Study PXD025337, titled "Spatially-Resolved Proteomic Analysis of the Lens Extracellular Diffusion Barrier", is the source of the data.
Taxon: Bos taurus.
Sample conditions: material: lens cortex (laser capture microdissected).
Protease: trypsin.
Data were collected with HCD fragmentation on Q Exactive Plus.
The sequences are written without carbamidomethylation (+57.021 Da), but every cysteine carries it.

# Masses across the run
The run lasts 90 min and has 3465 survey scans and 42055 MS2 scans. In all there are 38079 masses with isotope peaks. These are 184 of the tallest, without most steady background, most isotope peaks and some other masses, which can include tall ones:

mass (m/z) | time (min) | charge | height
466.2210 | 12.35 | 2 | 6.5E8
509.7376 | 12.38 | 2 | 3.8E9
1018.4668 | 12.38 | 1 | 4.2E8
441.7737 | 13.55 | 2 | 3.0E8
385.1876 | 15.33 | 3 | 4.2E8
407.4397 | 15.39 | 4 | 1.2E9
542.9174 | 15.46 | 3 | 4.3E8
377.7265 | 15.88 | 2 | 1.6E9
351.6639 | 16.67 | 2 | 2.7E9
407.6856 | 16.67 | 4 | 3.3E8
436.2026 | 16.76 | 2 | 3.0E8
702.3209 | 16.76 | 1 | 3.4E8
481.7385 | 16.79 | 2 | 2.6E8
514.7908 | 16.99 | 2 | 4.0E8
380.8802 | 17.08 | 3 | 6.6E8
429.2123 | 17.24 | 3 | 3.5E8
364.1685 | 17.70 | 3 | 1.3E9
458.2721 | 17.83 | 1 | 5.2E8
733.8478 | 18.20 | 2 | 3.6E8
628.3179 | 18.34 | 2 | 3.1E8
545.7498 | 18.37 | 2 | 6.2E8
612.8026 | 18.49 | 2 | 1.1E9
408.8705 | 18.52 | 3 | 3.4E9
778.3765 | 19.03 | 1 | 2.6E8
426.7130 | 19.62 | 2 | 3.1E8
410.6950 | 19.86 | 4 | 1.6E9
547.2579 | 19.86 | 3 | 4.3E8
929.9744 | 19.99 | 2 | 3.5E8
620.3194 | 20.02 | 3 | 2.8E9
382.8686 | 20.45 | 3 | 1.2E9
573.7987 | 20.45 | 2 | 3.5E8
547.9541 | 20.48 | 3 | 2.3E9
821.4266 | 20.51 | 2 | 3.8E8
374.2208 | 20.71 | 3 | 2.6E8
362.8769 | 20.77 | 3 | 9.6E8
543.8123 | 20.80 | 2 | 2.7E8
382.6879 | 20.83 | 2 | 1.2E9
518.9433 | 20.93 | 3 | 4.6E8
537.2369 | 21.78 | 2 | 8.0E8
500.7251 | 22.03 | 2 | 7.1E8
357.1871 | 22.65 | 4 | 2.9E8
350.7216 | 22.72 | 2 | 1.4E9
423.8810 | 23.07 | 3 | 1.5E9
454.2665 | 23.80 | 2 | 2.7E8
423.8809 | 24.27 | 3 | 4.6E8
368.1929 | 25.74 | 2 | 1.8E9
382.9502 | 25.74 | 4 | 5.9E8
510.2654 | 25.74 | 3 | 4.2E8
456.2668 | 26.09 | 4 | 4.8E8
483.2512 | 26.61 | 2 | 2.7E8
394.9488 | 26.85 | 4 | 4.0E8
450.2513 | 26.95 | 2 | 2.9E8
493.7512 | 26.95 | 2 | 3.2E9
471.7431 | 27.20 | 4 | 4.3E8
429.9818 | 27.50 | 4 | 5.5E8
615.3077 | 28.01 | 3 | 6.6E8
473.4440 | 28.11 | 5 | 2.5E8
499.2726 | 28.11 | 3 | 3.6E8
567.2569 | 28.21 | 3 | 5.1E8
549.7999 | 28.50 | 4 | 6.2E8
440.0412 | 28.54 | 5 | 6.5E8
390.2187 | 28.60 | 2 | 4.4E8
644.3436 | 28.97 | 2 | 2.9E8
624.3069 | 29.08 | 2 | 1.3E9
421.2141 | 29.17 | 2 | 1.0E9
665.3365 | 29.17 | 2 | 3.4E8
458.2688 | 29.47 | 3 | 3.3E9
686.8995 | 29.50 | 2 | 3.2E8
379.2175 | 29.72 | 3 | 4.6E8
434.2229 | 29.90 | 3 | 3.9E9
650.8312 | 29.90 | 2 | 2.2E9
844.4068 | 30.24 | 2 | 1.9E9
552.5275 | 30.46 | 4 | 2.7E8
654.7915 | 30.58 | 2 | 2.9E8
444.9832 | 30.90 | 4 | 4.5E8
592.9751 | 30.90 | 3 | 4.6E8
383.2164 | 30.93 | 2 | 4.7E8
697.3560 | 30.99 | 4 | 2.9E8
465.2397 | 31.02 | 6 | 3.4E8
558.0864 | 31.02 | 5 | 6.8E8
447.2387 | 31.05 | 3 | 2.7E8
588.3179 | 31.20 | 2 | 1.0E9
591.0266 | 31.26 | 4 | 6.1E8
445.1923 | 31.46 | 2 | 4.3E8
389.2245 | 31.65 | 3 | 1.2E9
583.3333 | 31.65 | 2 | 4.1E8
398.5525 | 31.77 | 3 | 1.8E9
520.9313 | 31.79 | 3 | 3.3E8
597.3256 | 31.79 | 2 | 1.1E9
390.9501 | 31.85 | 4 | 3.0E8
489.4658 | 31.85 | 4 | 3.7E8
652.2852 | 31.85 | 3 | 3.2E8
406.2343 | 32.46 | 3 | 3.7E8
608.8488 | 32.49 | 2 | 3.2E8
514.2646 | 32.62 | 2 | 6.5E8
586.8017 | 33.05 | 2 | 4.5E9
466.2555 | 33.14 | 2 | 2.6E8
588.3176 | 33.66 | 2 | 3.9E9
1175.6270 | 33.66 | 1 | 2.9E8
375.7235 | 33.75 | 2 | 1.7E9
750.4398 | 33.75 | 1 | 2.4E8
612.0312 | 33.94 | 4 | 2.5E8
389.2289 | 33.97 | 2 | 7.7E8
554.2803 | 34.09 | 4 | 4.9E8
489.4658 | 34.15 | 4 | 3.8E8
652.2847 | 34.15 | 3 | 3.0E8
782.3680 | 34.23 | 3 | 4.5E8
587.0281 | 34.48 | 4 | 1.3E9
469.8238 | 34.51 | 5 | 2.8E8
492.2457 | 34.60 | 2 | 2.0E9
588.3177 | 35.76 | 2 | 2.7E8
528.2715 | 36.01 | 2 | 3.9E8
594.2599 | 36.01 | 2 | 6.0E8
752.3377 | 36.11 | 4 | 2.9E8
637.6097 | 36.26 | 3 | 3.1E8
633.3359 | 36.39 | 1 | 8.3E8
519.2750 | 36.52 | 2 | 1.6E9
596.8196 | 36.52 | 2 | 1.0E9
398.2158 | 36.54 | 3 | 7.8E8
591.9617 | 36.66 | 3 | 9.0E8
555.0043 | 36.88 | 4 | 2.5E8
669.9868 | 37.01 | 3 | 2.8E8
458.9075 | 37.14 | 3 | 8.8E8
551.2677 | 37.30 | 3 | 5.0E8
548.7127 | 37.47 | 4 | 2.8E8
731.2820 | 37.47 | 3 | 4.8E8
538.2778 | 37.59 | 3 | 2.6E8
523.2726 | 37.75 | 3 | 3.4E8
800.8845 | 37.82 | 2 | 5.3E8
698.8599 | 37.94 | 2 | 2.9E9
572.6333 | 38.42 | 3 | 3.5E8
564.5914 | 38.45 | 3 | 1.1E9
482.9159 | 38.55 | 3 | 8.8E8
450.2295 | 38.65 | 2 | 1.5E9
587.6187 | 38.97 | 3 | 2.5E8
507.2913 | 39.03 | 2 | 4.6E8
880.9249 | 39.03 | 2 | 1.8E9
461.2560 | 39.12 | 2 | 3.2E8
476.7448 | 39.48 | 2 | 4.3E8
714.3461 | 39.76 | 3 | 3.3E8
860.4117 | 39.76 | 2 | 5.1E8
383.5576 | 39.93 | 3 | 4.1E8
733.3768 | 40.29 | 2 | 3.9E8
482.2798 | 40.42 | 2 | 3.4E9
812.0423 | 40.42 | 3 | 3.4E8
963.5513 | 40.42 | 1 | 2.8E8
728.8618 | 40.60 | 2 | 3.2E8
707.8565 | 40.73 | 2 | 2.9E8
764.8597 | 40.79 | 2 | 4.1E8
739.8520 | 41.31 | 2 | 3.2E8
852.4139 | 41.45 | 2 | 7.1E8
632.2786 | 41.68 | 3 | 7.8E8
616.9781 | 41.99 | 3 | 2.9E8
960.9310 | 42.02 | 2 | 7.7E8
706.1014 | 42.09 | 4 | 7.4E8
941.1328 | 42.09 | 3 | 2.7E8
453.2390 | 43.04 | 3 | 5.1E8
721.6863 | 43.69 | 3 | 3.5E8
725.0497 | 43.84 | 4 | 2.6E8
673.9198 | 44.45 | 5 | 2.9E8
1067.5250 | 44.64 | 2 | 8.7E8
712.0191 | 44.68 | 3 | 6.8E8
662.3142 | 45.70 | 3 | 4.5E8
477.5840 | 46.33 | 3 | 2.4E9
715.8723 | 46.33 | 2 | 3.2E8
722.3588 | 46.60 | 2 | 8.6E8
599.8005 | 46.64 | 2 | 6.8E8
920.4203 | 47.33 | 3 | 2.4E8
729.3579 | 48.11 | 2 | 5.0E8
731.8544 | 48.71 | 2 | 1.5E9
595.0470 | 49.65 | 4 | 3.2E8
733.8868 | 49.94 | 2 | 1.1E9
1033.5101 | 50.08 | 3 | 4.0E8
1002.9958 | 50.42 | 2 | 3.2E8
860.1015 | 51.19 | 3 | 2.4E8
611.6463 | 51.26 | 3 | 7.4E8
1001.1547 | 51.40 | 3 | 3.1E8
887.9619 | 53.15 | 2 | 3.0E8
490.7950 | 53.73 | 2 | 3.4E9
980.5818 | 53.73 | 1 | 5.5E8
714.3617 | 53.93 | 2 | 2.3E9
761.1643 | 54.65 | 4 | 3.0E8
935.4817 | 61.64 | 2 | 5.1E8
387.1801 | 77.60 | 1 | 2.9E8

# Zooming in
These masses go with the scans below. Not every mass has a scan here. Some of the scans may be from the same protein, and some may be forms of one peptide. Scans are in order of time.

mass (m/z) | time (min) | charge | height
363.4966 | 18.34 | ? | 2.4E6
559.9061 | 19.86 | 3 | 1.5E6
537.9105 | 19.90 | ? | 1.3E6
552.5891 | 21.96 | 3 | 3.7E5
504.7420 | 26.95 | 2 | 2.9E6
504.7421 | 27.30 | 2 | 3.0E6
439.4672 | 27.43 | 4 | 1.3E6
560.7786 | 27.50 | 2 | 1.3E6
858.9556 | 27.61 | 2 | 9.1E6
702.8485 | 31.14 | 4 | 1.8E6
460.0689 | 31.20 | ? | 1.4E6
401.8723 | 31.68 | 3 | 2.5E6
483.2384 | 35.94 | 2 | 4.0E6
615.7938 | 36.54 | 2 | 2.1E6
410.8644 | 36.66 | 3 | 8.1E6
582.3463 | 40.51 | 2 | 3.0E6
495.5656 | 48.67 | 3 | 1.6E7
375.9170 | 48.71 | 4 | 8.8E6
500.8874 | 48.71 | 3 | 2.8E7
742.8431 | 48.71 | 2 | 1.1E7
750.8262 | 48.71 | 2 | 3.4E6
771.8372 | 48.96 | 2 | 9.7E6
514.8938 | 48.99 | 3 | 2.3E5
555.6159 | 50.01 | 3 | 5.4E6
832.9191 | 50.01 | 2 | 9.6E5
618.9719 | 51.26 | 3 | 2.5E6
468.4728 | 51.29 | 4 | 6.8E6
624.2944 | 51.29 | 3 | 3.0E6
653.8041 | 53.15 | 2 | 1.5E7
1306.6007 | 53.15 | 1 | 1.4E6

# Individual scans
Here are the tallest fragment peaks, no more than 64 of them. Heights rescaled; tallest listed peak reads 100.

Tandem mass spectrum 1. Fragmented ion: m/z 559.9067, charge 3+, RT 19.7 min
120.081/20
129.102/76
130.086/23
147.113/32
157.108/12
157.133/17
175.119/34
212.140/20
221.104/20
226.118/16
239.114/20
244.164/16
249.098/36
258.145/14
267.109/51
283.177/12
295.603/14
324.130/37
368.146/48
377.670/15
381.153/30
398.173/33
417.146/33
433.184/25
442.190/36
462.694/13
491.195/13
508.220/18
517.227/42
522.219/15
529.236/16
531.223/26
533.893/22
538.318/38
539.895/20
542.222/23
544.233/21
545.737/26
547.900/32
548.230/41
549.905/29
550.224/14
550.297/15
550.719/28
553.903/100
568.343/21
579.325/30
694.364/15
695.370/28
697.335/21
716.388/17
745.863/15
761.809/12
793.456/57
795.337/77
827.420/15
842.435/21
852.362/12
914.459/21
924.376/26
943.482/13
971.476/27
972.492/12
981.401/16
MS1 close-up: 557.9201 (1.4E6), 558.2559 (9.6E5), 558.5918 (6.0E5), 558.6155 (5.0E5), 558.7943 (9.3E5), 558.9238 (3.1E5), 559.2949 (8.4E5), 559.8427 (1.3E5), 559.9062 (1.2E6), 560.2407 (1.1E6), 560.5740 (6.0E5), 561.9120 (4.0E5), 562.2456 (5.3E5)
Peak assignments: nothing assigned
Rank 1: no reliable match

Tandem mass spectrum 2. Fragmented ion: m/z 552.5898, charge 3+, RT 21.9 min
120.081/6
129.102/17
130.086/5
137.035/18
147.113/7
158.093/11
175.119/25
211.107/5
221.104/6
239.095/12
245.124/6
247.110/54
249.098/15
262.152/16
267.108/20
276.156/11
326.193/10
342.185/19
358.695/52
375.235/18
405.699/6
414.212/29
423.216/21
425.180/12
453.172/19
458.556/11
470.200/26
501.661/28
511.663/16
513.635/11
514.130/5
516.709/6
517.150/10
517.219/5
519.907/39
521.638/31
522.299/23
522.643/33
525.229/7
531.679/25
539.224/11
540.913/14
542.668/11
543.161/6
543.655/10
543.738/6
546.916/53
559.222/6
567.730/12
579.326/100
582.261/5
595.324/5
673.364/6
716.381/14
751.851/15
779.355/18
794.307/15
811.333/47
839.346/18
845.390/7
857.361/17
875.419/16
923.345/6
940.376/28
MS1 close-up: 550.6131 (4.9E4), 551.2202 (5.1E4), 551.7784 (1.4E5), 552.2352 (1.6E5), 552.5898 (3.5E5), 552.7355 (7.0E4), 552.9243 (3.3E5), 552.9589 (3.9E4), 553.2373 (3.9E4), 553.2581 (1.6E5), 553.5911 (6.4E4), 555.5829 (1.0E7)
Peak assignments: y1 +R = 175.12 | y2 +S = 262.15 | y3 +I = 375.24 | y4 +F = 522.30 | y5 +G = 579.33 | y6 +H = 716.38 | y6²⁺ = 358.70 | y7²⁺ +E = 423.22 | y11³⁺ = 458.56 | y12²⁺ +E = 751.85 | b6 = 811.33 | b7 +E = 940.38 | b8²⁺ +H = 539.22 | b9²⁺ +G = 567.73 | y1-NH3 = 158.09 | y2-NH3 = 245.12 | y7-H2O²⁺ = 414.21 | b6-NH3 = 794.31 | b7-NH3 = 923.35 | b9-NH3²⁺ = 559.22 | p-NH3³⁺ = 546.92 | int. EH-H2O = 249.10 | int. EH = 267.11 | F immonium = 120.08
Rank 1: H(+15.99)EERQDEHGFISR, probability 0.65 or another sequence or form, probability 0.35
From: Alpha-crystallin B chain (CRYAB, P02510), if the peptide is right

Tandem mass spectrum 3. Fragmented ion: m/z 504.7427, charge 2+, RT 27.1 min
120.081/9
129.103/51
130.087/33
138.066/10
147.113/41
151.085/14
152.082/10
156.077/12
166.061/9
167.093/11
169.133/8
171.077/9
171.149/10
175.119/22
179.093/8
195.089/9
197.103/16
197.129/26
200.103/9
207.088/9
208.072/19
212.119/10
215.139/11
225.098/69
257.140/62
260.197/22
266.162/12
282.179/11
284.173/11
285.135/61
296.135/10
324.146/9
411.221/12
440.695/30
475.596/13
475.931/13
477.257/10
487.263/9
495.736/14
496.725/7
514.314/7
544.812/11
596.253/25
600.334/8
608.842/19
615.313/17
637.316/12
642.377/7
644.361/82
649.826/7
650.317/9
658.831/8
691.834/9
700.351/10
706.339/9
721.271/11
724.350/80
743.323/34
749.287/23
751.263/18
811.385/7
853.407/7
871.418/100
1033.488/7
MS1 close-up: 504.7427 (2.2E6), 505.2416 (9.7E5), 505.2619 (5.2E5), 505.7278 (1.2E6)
Peak assignments: y1 +K = 147.11 | y2 +L = 260.20 | y3 +E(+21.98) = 411.22 | y5 +PE = 637.32 | y6 +S = 724.35 | y7 +F = 871.42 | b2 +HF = 285.14 | b6 = 749.29 | y1-H2O = 129.10 | y1-NH3 = 130.09 | y6-H2O = 706.34 | y7-H2O = 853.41 | a2 = 257.14 | p-H2O²⁺ = 495.74 | F immonium = 120.08
Rank 1: HFSPEELK and a sodium ion in place of a proton (+21.982 Da), position not fixed by the fragments, probability 0.90
From: Alpha-crystallin B chain (CRYAB, P02510)

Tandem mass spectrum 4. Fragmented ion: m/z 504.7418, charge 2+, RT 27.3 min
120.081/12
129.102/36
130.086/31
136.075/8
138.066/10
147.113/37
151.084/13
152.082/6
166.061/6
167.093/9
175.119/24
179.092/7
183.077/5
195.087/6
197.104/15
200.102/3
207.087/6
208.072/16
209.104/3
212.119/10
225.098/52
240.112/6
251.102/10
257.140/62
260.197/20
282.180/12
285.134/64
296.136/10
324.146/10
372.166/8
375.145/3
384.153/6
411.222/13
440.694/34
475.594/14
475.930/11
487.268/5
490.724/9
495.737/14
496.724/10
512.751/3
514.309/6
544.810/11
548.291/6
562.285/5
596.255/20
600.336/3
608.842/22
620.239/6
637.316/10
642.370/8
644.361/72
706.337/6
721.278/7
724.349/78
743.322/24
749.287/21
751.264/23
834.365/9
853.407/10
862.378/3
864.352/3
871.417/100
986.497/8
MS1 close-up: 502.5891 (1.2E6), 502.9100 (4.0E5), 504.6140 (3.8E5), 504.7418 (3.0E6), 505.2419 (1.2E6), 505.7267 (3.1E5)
The same precursor as scan 3 and at about the same time. A modification may sit on another residue here, which would move the fragments between the two sites. Shared peaks include scan 3's b2, b6, y1, y2, y5, y6 and y7.
Peak assignments: y1 +K = 147.11 | y2 +L = 260.20 | y5 +PE(+21.98)E = 637.32 | y6 +S = 724.35 | y7 +F = 871.42 | b2 +HF = 285.13 | b3 +S = 372.17 | b5 +PE(+21.98) = 620.24 | b6 +E = 749.29 | b6²⁺ = 375.15 | b7 +L = 862.38 | y1-H2O = 129.10 | y1-NH3 = 130.09 | y6-H2O = 706.34 | y7-H2O = 853.41 | a2 = 257.14 | p-H2O²⁺ = 495.74 | F immonium = 120.08
Rank 1: HFSPEELK plus a sodium ion in place of a proton (+21.982 Da), site not determined, probability 0.90
From: Alpha-crystallin B chain (CRYAB, P02510)

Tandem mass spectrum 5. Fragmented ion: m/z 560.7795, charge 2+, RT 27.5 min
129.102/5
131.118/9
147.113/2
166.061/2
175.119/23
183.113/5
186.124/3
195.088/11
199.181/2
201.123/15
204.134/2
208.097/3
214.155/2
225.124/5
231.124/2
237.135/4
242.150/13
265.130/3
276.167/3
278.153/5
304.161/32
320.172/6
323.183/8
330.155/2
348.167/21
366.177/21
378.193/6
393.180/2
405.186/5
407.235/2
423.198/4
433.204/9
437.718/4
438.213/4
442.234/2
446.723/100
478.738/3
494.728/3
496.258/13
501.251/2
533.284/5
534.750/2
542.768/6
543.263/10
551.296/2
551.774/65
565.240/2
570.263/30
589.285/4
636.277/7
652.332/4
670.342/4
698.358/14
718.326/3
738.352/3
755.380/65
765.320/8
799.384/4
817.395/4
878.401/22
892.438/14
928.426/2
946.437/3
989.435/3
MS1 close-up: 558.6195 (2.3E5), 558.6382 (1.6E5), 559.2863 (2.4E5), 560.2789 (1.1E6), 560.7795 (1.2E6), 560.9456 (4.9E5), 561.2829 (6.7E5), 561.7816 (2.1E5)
Peak assignments: y1 +R = 175.12 | y2 +E = 304.16 | y3 +E = 433.20 | y4 +H = 570.26 | y5 +K = 698.36 | y6 +G = 755.38 | y6²⁺ = 378.19 | y7 +H = 892.44 | y7²⁺ = 446.72 | y8²⁺ +V = 496.26 | b3 +EVH = 366.18 | b4 +G = 423.20 | b5 +K = 551.30 | b7 +HE = 817.40 | b8 +E = 946.44 | y6-NH3 = 738.35 | y7-H2O²⁺ = 437.72 | y7-NH3²⁺ = 438.21 | b3-H2O = 348.17 | b4-H2O = 405.19 | b5-H2O = 533.28 | b6-H2O = 670.34 | b7-H2O = 799.38 | b8-H2O = 928.43 | a2 = 201.12 | p-H2O²⁺ = 551.77 | int. GK = 186.12 | int. HG = 195.09 | int. VH = 237.14 | int. HGK = 323.18
Rank 1: EVHGKHEER, probability 0.99
From: Alpha-crystallin B chain (CRYAB, P02510)

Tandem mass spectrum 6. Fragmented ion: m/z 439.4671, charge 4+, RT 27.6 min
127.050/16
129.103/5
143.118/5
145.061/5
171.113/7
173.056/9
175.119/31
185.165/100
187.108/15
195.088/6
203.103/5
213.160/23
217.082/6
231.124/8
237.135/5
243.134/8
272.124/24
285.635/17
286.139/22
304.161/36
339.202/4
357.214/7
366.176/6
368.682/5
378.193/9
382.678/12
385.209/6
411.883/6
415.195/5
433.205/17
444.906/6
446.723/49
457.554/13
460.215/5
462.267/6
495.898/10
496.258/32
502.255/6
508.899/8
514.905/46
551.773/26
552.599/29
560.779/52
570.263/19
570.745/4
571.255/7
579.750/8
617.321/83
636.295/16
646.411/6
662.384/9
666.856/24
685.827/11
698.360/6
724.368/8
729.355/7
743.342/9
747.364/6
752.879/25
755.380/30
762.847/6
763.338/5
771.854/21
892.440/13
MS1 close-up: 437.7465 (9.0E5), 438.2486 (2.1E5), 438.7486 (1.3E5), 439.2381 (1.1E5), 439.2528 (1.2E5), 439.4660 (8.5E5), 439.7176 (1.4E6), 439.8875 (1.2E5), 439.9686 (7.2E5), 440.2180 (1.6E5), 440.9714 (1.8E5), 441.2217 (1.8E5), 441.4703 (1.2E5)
Relative to scan 5, this peptide measures about 634.29 Da heavier. The peaks in common include scan 5's y3, y4, y5, y6, y6²⁺, y7, y7²⁺ and y8²⁺.
Peak assignments: y1 +R = 175.12 | y2 +E = 304.16 | y3 +E = 433.21 | y4 +H = 570.26 | y4²⁺ = 285.64 | y5 +K = 698.36 | y6 +G = 755.38 | y6²⁺ = 378.19 | y7 +H = 892.44 | y7²⁺ = 446.72 | y8²⁺ +V = 496.26 | y9²⁺ +E = 560.78 | y10²⁺ +I = 617.32 | y10³⁺ = 411.88 | y11²⁺ +V = 666.86 | y11³⁺ = 444.91 | y12²⁺ +D(+37.95) = 743.34 | y12³⁺ = 495.90 | y13²⁺ +G = 771.85 | y13³⁺ = 514.91 | y14³⁺ +L = 552.60 | b2 +VL = 213.16 | y3-H2O = 415.20 | y9-H2O²⁺ = 551.77 | y13-H2O²⁺ = 762.85 | y13-NH3²⁺ = 763.34 | a2 = 185.17 | int. LG-CO = 143.12 | int. LG = 171.11 | int. HG = 195.09 | int. VH = 237.14 | int. IE = 243.13 | int. EVH = 366.18
Rank 1: VLGDVIEVHGKHEER and a calcium ion in place of two protons (+37.947 Da), position not fixed by the fragments, probability 0.90
From: Alpha-crystallin B chain (CRYAB, P02510)

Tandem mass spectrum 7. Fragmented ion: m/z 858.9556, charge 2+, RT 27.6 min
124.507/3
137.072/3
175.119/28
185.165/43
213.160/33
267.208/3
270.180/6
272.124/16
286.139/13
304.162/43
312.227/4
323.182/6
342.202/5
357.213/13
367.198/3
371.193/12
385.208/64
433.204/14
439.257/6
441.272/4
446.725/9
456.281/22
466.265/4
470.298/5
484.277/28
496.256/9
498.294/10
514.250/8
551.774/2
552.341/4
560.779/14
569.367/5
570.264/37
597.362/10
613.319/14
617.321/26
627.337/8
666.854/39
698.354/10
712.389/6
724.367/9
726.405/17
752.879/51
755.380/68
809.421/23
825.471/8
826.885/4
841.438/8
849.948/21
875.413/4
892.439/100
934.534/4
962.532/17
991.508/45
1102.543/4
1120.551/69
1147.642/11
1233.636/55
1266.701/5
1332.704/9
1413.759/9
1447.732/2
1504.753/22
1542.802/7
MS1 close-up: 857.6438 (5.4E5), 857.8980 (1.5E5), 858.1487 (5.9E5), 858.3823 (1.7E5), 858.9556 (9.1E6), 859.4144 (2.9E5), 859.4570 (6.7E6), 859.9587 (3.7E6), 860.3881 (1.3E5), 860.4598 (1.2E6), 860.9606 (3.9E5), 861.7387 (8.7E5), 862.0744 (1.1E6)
Relative to scan 6, the neutral mass is about 37.94 Da lighter. Recurring here: that scan's y5, y6, y7, y7²⁺, y8²⁺, y9²⁺, y10²⁺ and y11²⁺. Moved by the same mass, divided by the ion's charge: scan 6's y12²⁺ to 724.37, y13²⁺ to 752.88.
Peak assignments: y1 +R = 175.12 | y2 +E = 304.16 | y3 +E = 433.20 | y4 +H = 570.26 | y5 +K = 698.35 | y6 +G = 755.38 | y7 +H = 892.44 | y7²⁺ = 446.73 | y8 +V = 991.51 | y8²⁺ = 496.26 | y9 +E = 1120.55 | y9²⁺ = 560.78 | y10 +I = 1233.64 | y10²⁺ = 617.32 | y11 +V = 1332.70 | y11²⁺ = 666.85 | y12 +D = 1447.73 | y12²⁺ = 724.37 | y13 +G = 1504.75 | y13²⁺ = 752.88 | y14²⁺ +L = 809.42 | b2 +VL = 213.16 | b3 +G = 270.18 | b4 +D = 385.21 | b5 +V = 484.28 | b6 +I = 597.36 | b7 +E = 726.41 | b8 +V = 825.47 | b9 +H = 962.53 | b11 +GK = 1147.64 | b13 +HE = 1413.76 | b14 +E = 1542.80 | y7-NH3 = 875.41 | y9-H2O = 1102.54 | y9-H2O²⁺ = 551.77 | b4-H2O = 367.20 | b5-H2O = 466.27 | b12-H2O = 1266.70 | a2 = 185.17 | a4 = 357.21 | a5 = 456.28 | a6 = 569.37 | a9 = 934.53 | p-H2O²⁺ = 849.95 | int. GDV = 272.12 | int. LGD = 286.14 | int. HGK = 323.18 | int. VIE = 342.20 | int. VIEV = 441.27
Rank 1: VLGDVIEVHGKHEER, probability 0.99
From: Alpha-crystallin B chain (CRYAB, P02510)

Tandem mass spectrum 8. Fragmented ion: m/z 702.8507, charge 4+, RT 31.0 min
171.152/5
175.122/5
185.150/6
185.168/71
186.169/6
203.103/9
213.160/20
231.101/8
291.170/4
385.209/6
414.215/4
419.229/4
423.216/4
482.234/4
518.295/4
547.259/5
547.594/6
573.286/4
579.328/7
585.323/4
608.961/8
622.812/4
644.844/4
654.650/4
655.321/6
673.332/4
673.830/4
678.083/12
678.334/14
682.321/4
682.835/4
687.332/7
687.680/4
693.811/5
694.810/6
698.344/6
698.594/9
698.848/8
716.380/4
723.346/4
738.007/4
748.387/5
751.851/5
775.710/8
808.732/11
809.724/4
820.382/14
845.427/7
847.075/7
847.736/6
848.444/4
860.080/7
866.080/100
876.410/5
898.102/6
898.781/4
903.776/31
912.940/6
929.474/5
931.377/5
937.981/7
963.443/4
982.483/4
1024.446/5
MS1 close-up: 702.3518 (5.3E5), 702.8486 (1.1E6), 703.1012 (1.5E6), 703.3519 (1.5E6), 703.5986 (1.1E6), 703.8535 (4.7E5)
Against scan 7, this peptide measures about 1091.48 Da heavier. Shared peaks include that scan's b2, b4 and y1.
Peak assignments: y1 +R = 175.12 | y5 = 579.33 | y6 +H = 716.38 | y7 +E = 845.43 | y7²⁺ = 423.22 | y10²⁺ +RQD = 622.81 | y11²⁺ +E = 687.33 | y12²⁺ +E = 751.85 | y13²⁺ +H = 820.38 | y13³⁺ = 547.26 | y15²⁺ +GK = 912.94 | y15³⁺ = 608.96 | y16³⁺ +H = 654.65 | y17³⁺ +V = 687.68 | y18³⁺ +E(+21.98) = 738.01 | y19³⁺ +I = 775.71 | y20³⁺ +V = 808.73 | y21³⁺ +D = 847.08 | y22³⁺ +G = 866.08 | y23³⁺ +L = 903.78 | y23⁴⁺ = 678.08 | b2 +VL = 213.16 | b4 +GD = 385.21 | b7 +VIE(+21.98) = 748.39 | b11²⁺ = 585.32 | b17²⁺ = 982.48 | b17³⁺ = 655.32 | b18³⁺ +E = 698.34 | y7-H2O²⁺ = 414.22 | y11-H2O²⁺ = 678.33 | b12-H2O²⁺ = 644.84 | a2 = 185.17 | p-NH3⁴⁺ = 698.59 | y13³⁺ iso1 = 547.59 | p-NH3⁴⁺ iso1 = 698.85
Rank 1: VLGDVIEVHGKHEERQDEHGFISR and a sodium ion in place of a proton (+21.982 Da), position not fixed by the fragments, probability 0.90
From: Alpha-crystallin B chain (CRYAB, P02510)

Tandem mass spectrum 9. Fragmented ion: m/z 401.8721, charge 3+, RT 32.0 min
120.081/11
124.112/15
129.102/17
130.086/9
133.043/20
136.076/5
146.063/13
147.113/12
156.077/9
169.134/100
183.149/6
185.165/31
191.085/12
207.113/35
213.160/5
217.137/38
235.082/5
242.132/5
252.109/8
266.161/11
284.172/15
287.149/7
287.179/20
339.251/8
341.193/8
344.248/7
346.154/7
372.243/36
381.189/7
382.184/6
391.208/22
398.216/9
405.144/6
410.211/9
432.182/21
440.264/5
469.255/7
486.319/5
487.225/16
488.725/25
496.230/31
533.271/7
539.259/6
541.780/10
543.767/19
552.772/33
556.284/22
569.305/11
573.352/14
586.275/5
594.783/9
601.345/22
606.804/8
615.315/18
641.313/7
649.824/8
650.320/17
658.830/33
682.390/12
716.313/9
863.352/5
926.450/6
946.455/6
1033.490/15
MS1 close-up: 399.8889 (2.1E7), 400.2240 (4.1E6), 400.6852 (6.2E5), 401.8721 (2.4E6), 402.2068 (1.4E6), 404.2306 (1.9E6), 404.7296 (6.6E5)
Against scan 6, this peptide measures about 551.24 Da lighter. The peaks in common include that scan's b2. Moved by the same mass, divided by the ion's charge: scan 6's y5 to 147.11 (y1 here), y7 to 341.19 (y3 here), y13²⁺ to 496.23 (y9²⁺ here).
Peak assignments: y1 +K = 147.11 | y3 +HG = 341.19 | y4 +V = 440.26 | y5 +E = 569.31 | y6 +I = 682.39 | y9²⁺ +GD(+37.95)V = 496.23 | y10²⁺ +L = 552.77 | b2 +VL = 213.16 | y1-H2O = 129.10 | y1-NH3 = 130.09 | y9-H2O²⁺ = 487.23 | y10-H2O²⁺ = 543.77 | b4-H2O = 405.14 | a2 = 185.17
Rank 1: VLGDVIEVHGK with a calcium ion in place of two protons (+37.947 Da); the site is not settled, probability 0.85 or another sequence or form, probability 0.15
From: Alpha-crystallin B chain (CRYAB, P02510)

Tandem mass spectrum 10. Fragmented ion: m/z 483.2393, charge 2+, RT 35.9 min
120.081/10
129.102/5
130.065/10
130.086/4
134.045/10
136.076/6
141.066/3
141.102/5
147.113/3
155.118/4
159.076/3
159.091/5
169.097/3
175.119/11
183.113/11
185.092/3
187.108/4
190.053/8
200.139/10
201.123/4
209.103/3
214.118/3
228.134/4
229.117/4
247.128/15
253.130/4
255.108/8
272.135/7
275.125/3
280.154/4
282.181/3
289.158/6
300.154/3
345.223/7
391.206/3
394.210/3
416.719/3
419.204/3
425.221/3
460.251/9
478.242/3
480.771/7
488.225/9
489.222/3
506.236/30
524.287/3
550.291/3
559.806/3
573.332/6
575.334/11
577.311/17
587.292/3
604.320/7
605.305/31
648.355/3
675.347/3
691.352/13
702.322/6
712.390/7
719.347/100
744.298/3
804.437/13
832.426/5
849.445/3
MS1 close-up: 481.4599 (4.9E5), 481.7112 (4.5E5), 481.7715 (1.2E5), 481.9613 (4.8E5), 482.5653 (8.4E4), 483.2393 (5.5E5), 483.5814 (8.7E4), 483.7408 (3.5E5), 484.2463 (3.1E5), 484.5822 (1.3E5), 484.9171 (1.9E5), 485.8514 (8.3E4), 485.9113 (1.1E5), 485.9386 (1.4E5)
Peak assignments: y1 +D = 134.05 | y2 +L = 247.13 | b2 +DR = 272.14 | b3 +F = 419.20 | b4 +S = 506.24 | b5 +V = 605.31 | b6 +N = 719.35 | b7 +L = 832.43 | b7²⁺ = 416.72 | y2-H2O = 229.12 | b2-NH3 = 255.11 | b4-H2O = 488.23 | b5-H2O = 587.29 | b6-NH3 = 702.32 | a3 = 391.21 | a4 = 478.24 | a5 = 577.31 | a6 = 691.35 | a7 = 804.44 | int. SV-H2O = 169.10 | int. SV = 187.11 | int. NL-CO = 200.14 | int. VN = 214.12 | int. NL = 228.13 | F immonium = 120.08
Rank 1: DRFSVNLD, probability 0.99
From: Alpha-crystallin B chain (CRYAB, P02510)

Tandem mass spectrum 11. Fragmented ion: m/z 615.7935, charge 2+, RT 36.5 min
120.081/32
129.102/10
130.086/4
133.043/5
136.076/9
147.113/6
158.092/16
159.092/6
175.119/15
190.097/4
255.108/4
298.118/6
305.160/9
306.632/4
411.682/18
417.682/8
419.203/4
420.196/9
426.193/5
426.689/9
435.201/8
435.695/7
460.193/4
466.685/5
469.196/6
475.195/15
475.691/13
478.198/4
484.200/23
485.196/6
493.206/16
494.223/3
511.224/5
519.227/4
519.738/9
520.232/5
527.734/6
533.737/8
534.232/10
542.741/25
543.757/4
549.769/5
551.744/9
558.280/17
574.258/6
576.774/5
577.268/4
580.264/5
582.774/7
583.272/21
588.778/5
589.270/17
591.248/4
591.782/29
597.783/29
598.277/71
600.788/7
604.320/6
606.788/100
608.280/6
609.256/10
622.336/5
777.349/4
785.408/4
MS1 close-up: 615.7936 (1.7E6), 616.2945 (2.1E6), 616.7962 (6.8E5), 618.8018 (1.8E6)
Peak assignments: nothing assigned
Rank 1: none found

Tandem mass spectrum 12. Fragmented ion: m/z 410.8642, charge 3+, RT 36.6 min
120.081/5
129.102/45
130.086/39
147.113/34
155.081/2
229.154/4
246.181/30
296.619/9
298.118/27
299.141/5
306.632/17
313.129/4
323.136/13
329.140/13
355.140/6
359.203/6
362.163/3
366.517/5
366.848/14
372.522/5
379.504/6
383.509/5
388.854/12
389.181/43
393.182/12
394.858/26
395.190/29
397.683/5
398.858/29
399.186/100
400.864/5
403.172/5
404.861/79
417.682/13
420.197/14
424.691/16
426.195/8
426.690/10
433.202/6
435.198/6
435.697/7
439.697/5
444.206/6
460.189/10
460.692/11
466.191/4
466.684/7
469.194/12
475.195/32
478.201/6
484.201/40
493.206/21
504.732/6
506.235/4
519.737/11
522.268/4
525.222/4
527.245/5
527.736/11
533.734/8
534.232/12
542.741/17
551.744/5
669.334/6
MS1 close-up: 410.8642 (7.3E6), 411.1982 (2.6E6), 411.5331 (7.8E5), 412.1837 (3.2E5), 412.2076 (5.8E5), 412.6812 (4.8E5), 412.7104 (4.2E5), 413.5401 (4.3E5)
Peak assignments: nothing assigned
Rank 1: no confident match

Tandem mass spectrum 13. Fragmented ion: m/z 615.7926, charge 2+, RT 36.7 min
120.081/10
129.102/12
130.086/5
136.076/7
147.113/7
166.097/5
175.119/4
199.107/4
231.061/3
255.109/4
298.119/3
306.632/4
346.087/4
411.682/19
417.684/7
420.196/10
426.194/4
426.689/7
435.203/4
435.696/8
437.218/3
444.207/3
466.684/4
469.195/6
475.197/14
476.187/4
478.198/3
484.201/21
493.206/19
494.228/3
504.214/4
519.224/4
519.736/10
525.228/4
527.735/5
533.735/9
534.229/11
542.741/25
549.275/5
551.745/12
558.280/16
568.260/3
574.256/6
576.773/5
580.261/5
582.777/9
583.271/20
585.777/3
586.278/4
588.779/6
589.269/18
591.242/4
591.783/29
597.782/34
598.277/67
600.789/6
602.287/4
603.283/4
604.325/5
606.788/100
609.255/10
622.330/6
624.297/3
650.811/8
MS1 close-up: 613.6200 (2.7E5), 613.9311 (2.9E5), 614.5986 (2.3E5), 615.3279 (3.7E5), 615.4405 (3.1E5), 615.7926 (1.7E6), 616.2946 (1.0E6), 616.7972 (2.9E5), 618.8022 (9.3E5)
Peak assignments: nothing assigned
Rank 1: no peptide assigned

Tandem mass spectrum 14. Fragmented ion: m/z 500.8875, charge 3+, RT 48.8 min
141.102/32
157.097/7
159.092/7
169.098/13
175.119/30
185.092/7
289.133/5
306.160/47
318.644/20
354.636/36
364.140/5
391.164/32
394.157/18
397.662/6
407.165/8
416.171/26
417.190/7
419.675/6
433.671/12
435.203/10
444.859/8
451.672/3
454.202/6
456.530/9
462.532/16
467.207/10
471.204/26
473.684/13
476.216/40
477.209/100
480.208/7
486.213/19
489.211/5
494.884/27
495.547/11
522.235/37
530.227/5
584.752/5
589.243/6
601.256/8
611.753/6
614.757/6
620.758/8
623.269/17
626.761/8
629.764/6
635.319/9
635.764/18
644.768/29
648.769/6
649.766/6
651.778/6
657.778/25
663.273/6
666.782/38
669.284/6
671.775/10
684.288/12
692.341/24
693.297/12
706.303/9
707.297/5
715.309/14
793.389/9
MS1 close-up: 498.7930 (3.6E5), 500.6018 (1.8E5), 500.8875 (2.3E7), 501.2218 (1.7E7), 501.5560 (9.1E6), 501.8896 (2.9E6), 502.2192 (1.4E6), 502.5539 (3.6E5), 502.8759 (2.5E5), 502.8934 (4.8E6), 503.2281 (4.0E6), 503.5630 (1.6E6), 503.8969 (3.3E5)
Peak assignments: y1 +R = 175.12 | y2 +M = 306.16 | y3 +E = 435.20 | y4 +S = 522.24 | y5 +L = 635.32 | y6 +G = 692.34 | y7 +T = 793.39 | y8²⁺ +D(+37.95) = 473.68 | y9²⁺ +I = 530.23 | y10²⁺ +W = 623.27 | y11²⁺ +S = 666.78 | y11³⁺ = 444.86 | y12²⁺ +P = 715.31 | y12³⁺ = 477.21 | b2 +AP = 169.10 | y2-NH3 = 289.13 | y3-H2O = 417.19 | y10-NH3²⁺ = 614.76 | y11-H2O²⁺ = 657.78 | y12-H2O²⁺ = 706.30 | a2 = 141.10 | p-H2O³⁺ = 494.88 | W immonium = 159.09
Rank 1: APSWIDTGLSEMR with a calcium ion in place of two protons (+37.947 Da); the site is not settled, probability 0.90
From: Alpha-crystallin B chain (CRYAB, P02510)

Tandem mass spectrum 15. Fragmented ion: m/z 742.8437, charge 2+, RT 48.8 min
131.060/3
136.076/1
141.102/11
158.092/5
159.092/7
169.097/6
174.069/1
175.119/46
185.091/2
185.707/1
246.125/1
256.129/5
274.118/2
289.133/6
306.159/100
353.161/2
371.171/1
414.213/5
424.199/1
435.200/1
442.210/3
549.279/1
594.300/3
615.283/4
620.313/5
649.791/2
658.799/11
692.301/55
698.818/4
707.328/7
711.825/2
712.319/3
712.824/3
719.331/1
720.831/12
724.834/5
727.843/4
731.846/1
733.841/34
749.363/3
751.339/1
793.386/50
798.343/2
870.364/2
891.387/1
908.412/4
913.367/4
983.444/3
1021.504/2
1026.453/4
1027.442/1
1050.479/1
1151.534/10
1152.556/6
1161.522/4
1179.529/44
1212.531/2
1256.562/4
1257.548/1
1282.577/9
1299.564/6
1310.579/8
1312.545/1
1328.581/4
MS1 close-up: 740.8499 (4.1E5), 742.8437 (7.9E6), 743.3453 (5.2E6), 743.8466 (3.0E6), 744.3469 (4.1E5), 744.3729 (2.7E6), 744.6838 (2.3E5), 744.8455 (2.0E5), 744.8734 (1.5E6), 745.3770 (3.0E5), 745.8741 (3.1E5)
Compared with scan 14, this peptide measures about 15.97 Da lighter. Shared peaks include that scan's b2, y1, y2, y3 and y7. Shifted by that mass, divided by the ion's charge: scan 14's y10²⁺ to 615.28, y11²⁺ to 658.80, y12²⁺ to 707.33.
Peak assignments: y1 +R = 175.12 | y2 +M = 306.16 | y3 +E = 435.20 | y7 = 793.39 | y10²⁺ +WID(+21.98) = 615.28 | y11²⁺ +S = 658.80 | y12²⁺ +P = 707.33 | b2 +AP = 169.10 | b3 +S = 256.13 | b4 +W = 442.21 | b6 +ID(+21.98) = 692.30 | b10 = 1050.48 | b11 +E = 1179.53 | b12 +M = 1310.58 | y1-NH3 = 158.09 | y2-NH3 = 289.13 | y8-NH3 = 913.37 | y9-NH3 = 1026.45 | y10-NH3 = 1212.53 | y11-NH3 = 1299.56 | y11-H2O²⁺ = 649.79 | y12-NH3²⁺ = 698.82 | b4-H2O = 424.20 | b11-H2O = 1161.52 | a2 = 141.10 | a4 = 414.21 | a11 = 1151.53 | a12 = 1282.58 | p-H2O²⁺ = 733.84 | int. PS = 185.09 | int. SW-CO = 246.13 | int. SW = 274.12 | int. PSW-H2O = 353.16 | int. PSW = 371.17 | W immonium = 159.09
Rank 1: APSWIDTGLSEMR and a sodium ion in place of a proton (+21.982 Da), position not fixed by the fragments, probability 0.90
From: Alpha-crystallin B chain (CRYAB, P02510)

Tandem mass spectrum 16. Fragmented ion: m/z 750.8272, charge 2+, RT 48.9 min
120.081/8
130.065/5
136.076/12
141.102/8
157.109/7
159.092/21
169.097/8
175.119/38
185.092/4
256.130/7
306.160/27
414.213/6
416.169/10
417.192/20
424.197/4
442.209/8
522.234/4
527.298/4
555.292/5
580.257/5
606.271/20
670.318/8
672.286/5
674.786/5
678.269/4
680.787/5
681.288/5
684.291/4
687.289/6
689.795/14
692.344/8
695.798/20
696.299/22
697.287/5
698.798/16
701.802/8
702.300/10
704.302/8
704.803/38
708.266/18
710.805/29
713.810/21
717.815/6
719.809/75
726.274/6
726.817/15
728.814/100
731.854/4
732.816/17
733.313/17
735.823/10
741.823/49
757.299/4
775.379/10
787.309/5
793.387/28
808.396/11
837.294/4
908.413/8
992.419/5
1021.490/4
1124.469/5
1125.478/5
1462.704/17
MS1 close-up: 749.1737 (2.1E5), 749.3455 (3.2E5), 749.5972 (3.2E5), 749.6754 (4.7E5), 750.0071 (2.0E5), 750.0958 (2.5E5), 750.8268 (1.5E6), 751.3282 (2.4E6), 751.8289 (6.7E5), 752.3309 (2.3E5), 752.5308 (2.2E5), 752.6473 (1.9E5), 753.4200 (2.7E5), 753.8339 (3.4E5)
Same neutral mass as scan 14, in a different charge state and at about the same time. The peaks in common include that scan's b2, y1, y2, y4, y6 and y7.
Peak assignments: y1 +R = 175.12 | y2 +M = 306.16 | y4 +SE = 522.23 | y6 +GL = 692.34 | y7 +T = 793.39 | b2 +AP = 169.10 | b3 +S = 256.13 | b4 +W = 442.21 | b5 +I = 555.29 | b6 +D(+37.95) = 708.27 | y1-H2O = 157.11 | y3-H2O = 417.19 | y7-H2O = 775.38 | b4-H2O = 424.20 | a2 = 141.10 | a4 = 414.21 | a5 = 527.30 | p-H2O²⁺ = 741.82 | W immonium = 159.09
Rank 1: APSWIDTGLSEMR with a calcium ion in place of two protons (+37.947 Da) (unlocalised), probability 0.90
From: Alpha-crystallin B chain (CRYAB, P02510)

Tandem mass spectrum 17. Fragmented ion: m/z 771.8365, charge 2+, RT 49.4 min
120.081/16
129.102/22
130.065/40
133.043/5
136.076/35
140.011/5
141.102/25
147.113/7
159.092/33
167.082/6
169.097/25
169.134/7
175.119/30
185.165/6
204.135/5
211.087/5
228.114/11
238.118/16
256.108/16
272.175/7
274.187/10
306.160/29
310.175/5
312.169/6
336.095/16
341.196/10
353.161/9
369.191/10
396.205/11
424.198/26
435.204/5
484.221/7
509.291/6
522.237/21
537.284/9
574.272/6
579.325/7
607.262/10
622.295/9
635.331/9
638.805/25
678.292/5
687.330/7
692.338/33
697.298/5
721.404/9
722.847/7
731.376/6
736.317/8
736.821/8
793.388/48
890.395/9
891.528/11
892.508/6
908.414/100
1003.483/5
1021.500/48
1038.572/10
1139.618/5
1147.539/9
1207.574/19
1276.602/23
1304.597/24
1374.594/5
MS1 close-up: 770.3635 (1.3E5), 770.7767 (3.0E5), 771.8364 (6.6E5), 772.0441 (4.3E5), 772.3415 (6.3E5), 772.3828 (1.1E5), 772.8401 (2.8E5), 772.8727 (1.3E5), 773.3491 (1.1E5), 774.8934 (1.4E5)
Compared with scan 14, this peptide measures about 42.02 Da heavier. The peaks in common include scan 14's b2, y1, y2, y3, y4, y6 and y7. Shifted by that mass, divided by the ion's charge: that scan's y12²⁺ to 736.32.
Peak assignments: y1 +R = 175.12 | y2 +M = 306.16 | y3 +E = 435.20 | y4 +S = 522.24 | y6 +GL = 692.34 | y7 +T = 793.39 | y8 +D = 908.41 | y9 +I = 1021.50 | y10 +W = 1207.57 | y11 +S(+79.97) = 1374.59 | y12²⁺ +P = 736.32 | b2 +AP = 169.10 | b3 +S(+79.97) = 336.10 | y8-H2O = 890.40 | y9-H2O = 1003.48 | y11-H3PO4 = 1276.60 | y11-H3PO4²⁺ = 638.81 | y12-H3PO4²⁺ = 687.33 | b3-H3PO4 = 238.12 | b4-H3PO4 = 424.20 | b5-H3PO4 = 537.28 | a2 = 141.10 | p-H3PO4²⁺ = 722.85 | W immonium = 159.09 | y12²⁺ iso1 = 736.82
Rank 1: APS(+79.97)WIDTGLSEMR, probability 0.99
From: Alpha-crystallin B chain (CRYAB, P02510)

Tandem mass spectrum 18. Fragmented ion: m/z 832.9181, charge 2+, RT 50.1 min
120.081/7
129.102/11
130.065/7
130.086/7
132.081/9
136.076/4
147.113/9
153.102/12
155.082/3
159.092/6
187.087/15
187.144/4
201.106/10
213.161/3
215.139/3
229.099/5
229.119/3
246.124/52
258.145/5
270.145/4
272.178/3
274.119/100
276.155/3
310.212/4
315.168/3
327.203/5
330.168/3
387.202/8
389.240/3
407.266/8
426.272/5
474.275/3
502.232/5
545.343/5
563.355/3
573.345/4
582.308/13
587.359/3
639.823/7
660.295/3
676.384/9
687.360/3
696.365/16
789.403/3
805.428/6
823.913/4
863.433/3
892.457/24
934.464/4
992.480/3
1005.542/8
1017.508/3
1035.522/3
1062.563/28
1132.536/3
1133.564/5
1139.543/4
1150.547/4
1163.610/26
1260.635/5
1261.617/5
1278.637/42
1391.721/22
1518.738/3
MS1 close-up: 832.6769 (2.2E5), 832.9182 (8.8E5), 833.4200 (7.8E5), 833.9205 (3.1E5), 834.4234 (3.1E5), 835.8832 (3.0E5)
Peak assignments: y1 +K = 147.11 | y2 +E = 276.16 | y3 +L = 389.24 | y4 +R = 545.34 | y5 +M = 676.38 | y6 +E = 805.43 | y7 +S = 892.46 | y8 +L = 1005.54 | y9 +G = 1062.56 | y10 +T = 1163.61 | y10²⁺ = 582.31 | y11 +D = 1278.64 | y11²⁺ = 639.82 | y12 +I = 1391.72 | y12²⁺ = 696.37 | y13²⁺ +W = 789.40 | b2 +SW = 274.12 | b3 +I = 387.20 | b4 +D = 502.23 | b6 +TG = 660.30 | b13 = 1518.74 | y1-H2O = 129.10 | y1-NH3 = 130.09 | y2-H2O = 258.15 | y11-H2O = 1260.64 | y11-NH3 = 1261.62 | y12-H2O²⁺ = 687.36 | a2 = 246.12 | p-H2O²⁺ = 823.91 | int. ID = 229.12 | int. IDT = 330.17 | W immonium = 159.09
Rank 1: SWIDTGLSEMRLEK, probability 0.99
From: Alpha-crystallin B chain (CRYAB, P02510)

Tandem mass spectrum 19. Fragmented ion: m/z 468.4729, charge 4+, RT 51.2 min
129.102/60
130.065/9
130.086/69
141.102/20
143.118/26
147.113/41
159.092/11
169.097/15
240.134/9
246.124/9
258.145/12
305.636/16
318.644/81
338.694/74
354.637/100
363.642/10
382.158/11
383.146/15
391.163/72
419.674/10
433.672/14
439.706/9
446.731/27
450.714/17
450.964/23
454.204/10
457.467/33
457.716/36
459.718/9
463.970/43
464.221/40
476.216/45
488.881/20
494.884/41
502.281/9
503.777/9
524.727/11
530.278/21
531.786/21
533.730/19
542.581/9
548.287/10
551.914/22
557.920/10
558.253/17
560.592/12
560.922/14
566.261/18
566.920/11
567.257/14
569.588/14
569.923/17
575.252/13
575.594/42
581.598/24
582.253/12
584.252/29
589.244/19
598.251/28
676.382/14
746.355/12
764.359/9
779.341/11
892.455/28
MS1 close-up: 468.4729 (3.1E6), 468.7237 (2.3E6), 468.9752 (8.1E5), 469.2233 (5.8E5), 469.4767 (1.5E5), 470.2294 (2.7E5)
Peak assignments: y1 +K = 147.11 | y5 = 676.38 | y5²⁺ = 338.69 | y7 +SE = 892.46 | y7²⁺ = 446.73 | y9²⁺ +GL = 531.79 | y15⁴⁺ = 450.71 | b2 +AP = 169.10 | y1-H2O = 129.10 | y1-NH3 = 130.09 | y2-H2O = 258.15 | a2 = 141.10 | p-H2O⁴⁺ = 463.97 | p-NH3⁴⁺ = 464.22 | int. EMRL = 530.28 | W immonium = 159.09 | y15⁴⁺ iso1 = 450.96
Rank 1: APSWIDTGLSEMRLEK with a calcium ion in place of two protons (+37.947 Da); the site is not settled, probability 0.40 or another sequence or form, probability 0.60
From: Alpha-crystallin B chain (CRYAB, P02510), if the peptide is right

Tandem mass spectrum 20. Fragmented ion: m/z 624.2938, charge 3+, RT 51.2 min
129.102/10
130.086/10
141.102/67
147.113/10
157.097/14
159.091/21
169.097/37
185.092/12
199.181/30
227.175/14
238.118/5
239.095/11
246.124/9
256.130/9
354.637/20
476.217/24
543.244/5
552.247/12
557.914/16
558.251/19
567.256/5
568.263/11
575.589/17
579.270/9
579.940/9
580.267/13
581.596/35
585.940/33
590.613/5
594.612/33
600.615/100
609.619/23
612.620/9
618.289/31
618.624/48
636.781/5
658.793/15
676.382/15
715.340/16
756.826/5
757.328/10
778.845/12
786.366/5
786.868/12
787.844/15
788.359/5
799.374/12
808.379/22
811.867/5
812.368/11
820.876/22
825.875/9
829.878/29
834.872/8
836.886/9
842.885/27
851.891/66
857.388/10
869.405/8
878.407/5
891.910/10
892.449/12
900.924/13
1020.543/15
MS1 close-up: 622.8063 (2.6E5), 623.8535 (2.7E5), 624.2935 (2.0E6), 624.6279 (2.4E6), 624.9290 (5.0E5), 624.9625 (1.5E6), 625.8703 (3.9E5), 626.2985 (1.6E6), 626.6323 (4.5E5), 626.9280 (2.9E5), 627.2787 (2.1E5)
Peak assignments: y1 +K = 147.11 | y5 = 676.38 | y7 +SE = 892.45 | y11²⁺ = 658.79 | y12²⁺ +I = 715.34 | y13²⁺ +W = 808.38 | y14²⁺ +S = 851.89 | y14³⁺ = 568.26 | y15³⁺ +P = 600.62 | b2 +AP = 169.10 | b3 +S = 256.13 | y1-H2O = 129.10 | y1-NH3 = 130.09 | y13-H2O²⁺ = 799.37 | y14-H2O²⁺ = 842.89 | y15-NH3²⁺ = 891.91 | b3-H2O = 238.12 | a2 = 141.10 | p-H2O³⁺ = 618.29 | p-NH3³⁺ = 618.62 | W immonium = 159.09
Rank 1: APSWIDTGLSEMRLEK + a calcium ion in place of two protons (+37.947 Da) (site open), probability 0.40 or another sequence or form, probability 0.60
From: Alpha-crystallin B chain (CRYAB, P02510), if the peptide is right

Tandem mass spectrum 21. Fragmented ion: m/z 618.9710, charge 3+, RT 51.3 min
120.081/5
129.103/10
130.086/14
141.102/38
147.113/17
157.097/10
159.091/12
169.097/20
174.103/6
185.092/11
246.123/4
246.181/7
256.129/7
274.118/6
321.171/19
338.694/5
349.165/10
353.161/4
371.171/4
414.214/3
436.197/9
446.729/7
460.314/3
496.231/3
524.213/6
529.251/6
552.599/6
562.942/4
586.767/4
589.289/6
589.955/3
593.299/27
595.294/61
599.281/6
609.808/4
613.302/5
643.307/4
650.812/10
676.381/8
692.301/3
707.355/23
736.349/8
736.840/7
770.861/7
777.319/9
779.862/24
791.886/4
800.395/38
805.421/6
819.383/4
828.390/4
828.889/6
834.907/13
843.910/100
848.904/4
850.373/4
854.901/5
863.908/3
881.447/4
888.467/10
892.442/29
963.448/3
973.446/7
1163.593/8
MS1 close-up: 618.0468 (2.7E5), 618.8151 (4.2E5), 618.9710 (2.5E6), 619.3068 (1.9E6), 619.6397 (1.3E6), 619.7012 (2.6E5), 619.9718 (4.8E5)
Relative to scan 15, this peptide measures about 370.22 Da heavier. Recurring here: scan 15's b2, b3 and b6. Shifted by that mass, divided by the ion's charge: that scan's y2 to 676.38 (y5 here), y3 to 805.42 (y6 here), y10²⁺ to 800.40 (y13²⁺ here), y11²⁺ to 843.91 (y14²⁺ here).
Peak assignments: y1 +K = 147.11 | y5 = 676.38 | y5²⁺ = 338.69 | y6 +E = 805.42 | y7²⁺ +S = 446.73 | y11²⁺ = 650.81 | y12²⁺ +I = 707.36 | y13²⁺ +W = 800.40 | y14²⁺ +S = 843.91 | y14³⁺ = 562.94 | y15³⁺ +P = 595.29 | b2 +AP = 169.10 | b3 +S = 256.13 | b6 +WID(+21.98) = 692.30 | b8 +TG = 850.37 | b9 +L = 963.45 | b15²⁺ = 854.90 | y1-H2O = 129.10 | y1-NH3 = 130.09 | y13-NH3²⁺ = 791.89 | y14-H2O²⁺ = 834.91 | a2 = 141.10 | p-NH3³⁺ = 613.30 | int. PS-CO = 157.10 | int. PS = 185.09 | int. SW-CO = 246.12 | int. SW = 274.12 | int. PSW-H2O = 353.16 | int. PSW = 371.17 | int. SWID(+21.98) = 524.21 | W immonium = 159.09
Rank 1: APSWIDTGLSEMRLEK + a sodium ion in place of a proton (+21.982 Da) (site open), probability 0.90
From: Alpha-crystallin B chain (CRYAB, P02510)

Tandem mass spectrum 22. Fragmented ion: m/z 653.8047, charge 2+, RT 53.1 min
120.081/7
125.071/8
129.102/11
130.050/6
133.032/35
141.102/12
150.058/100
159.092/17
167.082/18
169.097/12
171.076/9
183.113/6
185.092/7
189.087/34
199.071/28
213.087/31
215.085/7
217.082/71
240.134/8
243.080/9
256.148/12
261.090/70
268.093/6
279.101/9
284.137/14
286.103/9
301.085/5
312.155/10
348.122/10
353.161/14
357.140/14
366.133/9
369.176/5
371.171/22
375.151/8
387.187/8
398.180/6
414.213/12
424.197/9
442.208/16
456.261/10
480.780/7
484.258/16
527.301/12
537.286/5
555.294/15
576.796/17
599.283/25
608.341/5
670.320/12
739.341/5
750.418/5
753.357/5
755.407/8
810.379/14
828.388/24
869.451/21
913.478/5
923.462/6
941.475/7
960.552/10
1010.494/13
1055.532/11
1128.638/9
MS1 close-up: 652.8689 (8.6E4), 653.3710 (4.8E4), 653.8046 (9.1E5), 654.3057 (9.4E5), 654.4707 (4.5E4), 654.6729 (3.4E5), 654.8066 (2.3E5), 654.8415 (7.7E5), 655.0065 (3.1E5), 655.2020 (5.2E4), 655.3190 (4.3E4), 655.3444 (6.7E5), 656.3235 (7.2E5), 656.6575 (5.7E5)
Against scan 16, this peptide measures about 194.04 Da lighter. Recurring here: that scan's b2, b4 and b5.
Peak assignments: y1 +M = 150.06 | y2 +E = 279.10 | y3 +S = 366.13 | b2 +AP = 169.10 | b4 +SW = 442.21 | b5 +I = 555.29 | b6 +D = 670.32 | b8 +TG = 828.39 | b9 +L = 941.48 | y2-H2O = 261.09 | y3-H2O = 348.12 | b4-H2O = 424.20 | b5-H2O = 537.29 | b7-H2O = 753.36 | b8-H2O = 810.38 | b9-H2O = 923.46 | b10-H2O = 1010.49 | a2 = 141.10 | a4 = 414.21 | a5 = 527.30 | a9 = 913.48 | int. PSW-H2O = 353.16 | int. PSW = 371.17 | int. IDTG = 387.19 | int. PSWI = 484.26 | int. PSWID = 599.28 | W immonium = 159.09
Rank 1: APSWIDTGLSEM, probability 0.99
From: Alpha-crystallin B chain (CRYAB, P02510)

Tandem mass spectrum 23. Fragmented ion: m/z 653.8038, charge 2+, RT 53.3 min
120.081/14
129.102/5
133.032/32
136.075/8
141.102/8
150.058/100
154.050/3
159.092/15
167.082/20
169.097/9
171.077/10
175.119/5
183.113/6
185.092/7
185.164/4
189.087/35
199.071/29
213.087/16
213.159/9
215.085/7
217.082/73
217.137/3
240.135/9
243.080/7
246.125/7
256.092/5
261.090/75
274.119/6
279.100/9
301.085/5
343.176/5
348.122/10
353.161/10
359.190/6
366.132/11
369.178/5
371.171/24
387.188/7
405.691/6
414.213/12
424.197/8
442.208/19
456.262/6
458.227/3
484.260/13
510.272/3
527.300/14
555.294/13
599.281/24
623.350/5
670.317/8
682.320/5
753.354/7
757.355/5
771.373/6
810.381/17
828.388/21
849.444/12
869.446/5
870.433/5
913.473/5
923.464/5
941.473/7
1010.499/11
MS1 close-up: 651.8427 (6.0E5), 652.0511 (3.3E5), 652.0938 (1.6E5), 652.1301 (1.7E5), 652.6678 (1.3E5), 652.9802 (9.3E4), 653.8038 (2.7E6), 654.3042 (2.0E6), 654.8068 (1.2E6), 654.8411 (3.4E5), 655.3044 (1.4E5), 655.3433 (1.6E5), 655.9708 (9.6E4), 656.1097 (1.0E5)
Same precursor as scan 22 and at about the same time. The peaks in common include that scan's b4, b5, b6, b8, b9, y1, y2 and y3.
Peak assignments: y1 +M = 150.06 | y2 +E = 279.10 | y3 +S = 366.13 | b2 +AP = 169.10 | b4 +SW = 442.21 | b5 +I = 555.29 | b6 +D = 670.32 | b7 +T = 771.37 | b8 +G = 828.39 | b9 +L = 941.47 | y2-H2O = 261.09 | y3-H2O = 348.12 | b4-H2O = 424.20 | b7-H2O = 753.35 | b8-H2O = 810.38 | b9-H2O = 923.46 | b10-H2O = 1010.50 | a2 = 141.10 | a4 = 414.21 | a5 = 527.30 | a9 = 913.47 | int. PS-H2O = 167.08 | int. PS = 185.09 | int. DT-CO = 189.09 | int. DT-H2O = 199.07 | int. DT = 217.08 | int. SW-CO = 246.13 | int. SW = 274.12 | int. PSW-H2O = 353.16 | int. TGLS = 359.19 | int. PSW = 371.17 | int. IDTG = 387.19 | int. PSWID = 599.28 | W immonium = 159.09
Rank 1: APSWIDTGLSEM, probability 0.99
From: Alpha-crystallin B chain (CRYAB, P02510)

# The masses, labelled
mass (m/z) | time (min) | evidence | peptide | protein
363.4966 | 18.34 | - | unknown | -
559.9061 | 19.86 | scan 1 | unknown | -
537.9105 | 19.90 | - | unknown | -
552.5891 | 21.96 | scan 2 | H(+15.99)EERQDEHGFISR (uncertain) | CRYAB, if the peptide is right
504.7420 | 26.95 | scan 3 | HFSPEELK and a sodium ion in place of a proton (+21.982 Da), position not fixed by the fragments | CRYAB
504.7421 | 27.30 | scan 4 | HFSPEELK + a sodium ion in place of a proton (+21.982 Da) (site open) | CRYAB
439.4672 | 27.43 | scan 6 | VLGDVIEVHGKHEER, carrying a calcium ion in place of two protons (+37.947 Da) at an undetermined site | CRYAB
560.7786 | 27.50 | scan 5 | EVHGKHEER | CRYAB
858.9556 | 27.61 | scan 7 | VLGDVIEVHGKHEER | CRYAB
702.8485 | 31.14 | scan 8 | VLGDVIEVHGKHEERQDEHGFISR and a sodium ion in place of a proton (+21.982 Da), position not fixed by the fragments | CRYAB
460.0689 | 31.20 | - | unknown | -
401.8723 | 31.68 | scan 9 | VLGDVIEVHGK with a calcium ion in place of two protons (+37.947 Da); the site is not settled | CRYAB
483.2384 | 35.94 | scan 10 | DRFSVNLD | CRYAB
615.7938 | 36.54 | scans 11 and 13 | unknown | -
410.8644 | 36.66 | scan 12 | unknown | -
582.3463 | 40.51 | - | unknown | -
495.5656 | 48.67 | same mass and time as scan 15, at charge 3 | APSWIDTGLSEMR plus a sodium ion in place of a proton (+21.982 Da), site not determined | CRYAB
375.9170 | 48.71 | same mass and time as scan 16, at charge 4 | APSWIDTGLSEMR and a calcium ion in place of two protons (+37.947 Da), position not fixed by the fragments | CRYAB
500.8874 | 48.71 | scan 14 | APSWIDTGLSEMR and a calcium ion in place of two protons (+37.947 Da), position not fixed by the fragments | CRYAB
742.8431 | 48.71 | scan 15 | APSWIDTGLSEMR with a sodium ion in place of a proton (+21.982 Da) (unlocalised) | CRYAB
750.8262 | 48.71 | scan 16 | APSWIDTGLSEMR with a calcium ion in place of two protons (+37.947 Da); the site is not settled | CRYAB
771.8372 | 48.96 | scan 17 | APS(+79.97)WIDTGLSEMR | CRYAB
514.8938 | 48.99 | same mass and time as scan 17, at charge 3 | APS(+79.97)WIDTGLSEMR | CRYAB
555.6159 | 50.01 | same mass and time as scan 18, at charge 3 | SWIDTGLSEMRLEK | CRYAB
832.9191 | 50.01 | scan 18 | SWIDTGLSEMRLEK | CRYAB
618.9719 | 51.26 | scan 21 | APSWIDTGLSEMRLEK plus a sodium ion in place of a proton (+21.982 Da), site not determined | CRYAB
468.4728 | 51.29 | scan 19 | APSWIDTGLSEMRLEK and a calcium ion in place of two protons (+37.947 Da), position not fixed by the fragments (only a guess) | CRYAB, if the peptide is right
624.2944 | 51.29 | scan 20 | APSWIDTGLSEMRLEK and a calcium ion in place of two protons (+37.947 Da), position not fixed by the fragments (only a guess) | CRYAB, if the peptide is right
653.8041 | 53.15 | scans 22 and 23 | APSWIDTGLSEM | CRYAB
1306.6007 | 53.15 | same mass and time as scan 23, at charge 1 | APSWIDTGLSEM | CRYAB

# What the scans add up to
- Scans 3, 4, 5, 6, 7, 8, 9, 10, 14, 15, 16, 17, 18, 21, 22 and 23: 10 peptides of Alpha-crystallin B chain (CRYAB, P02510). These scans cover residues 57-80, 83-90 and 93-116 of its 175 residues. Scans 2, 19 and 20 may belong here too.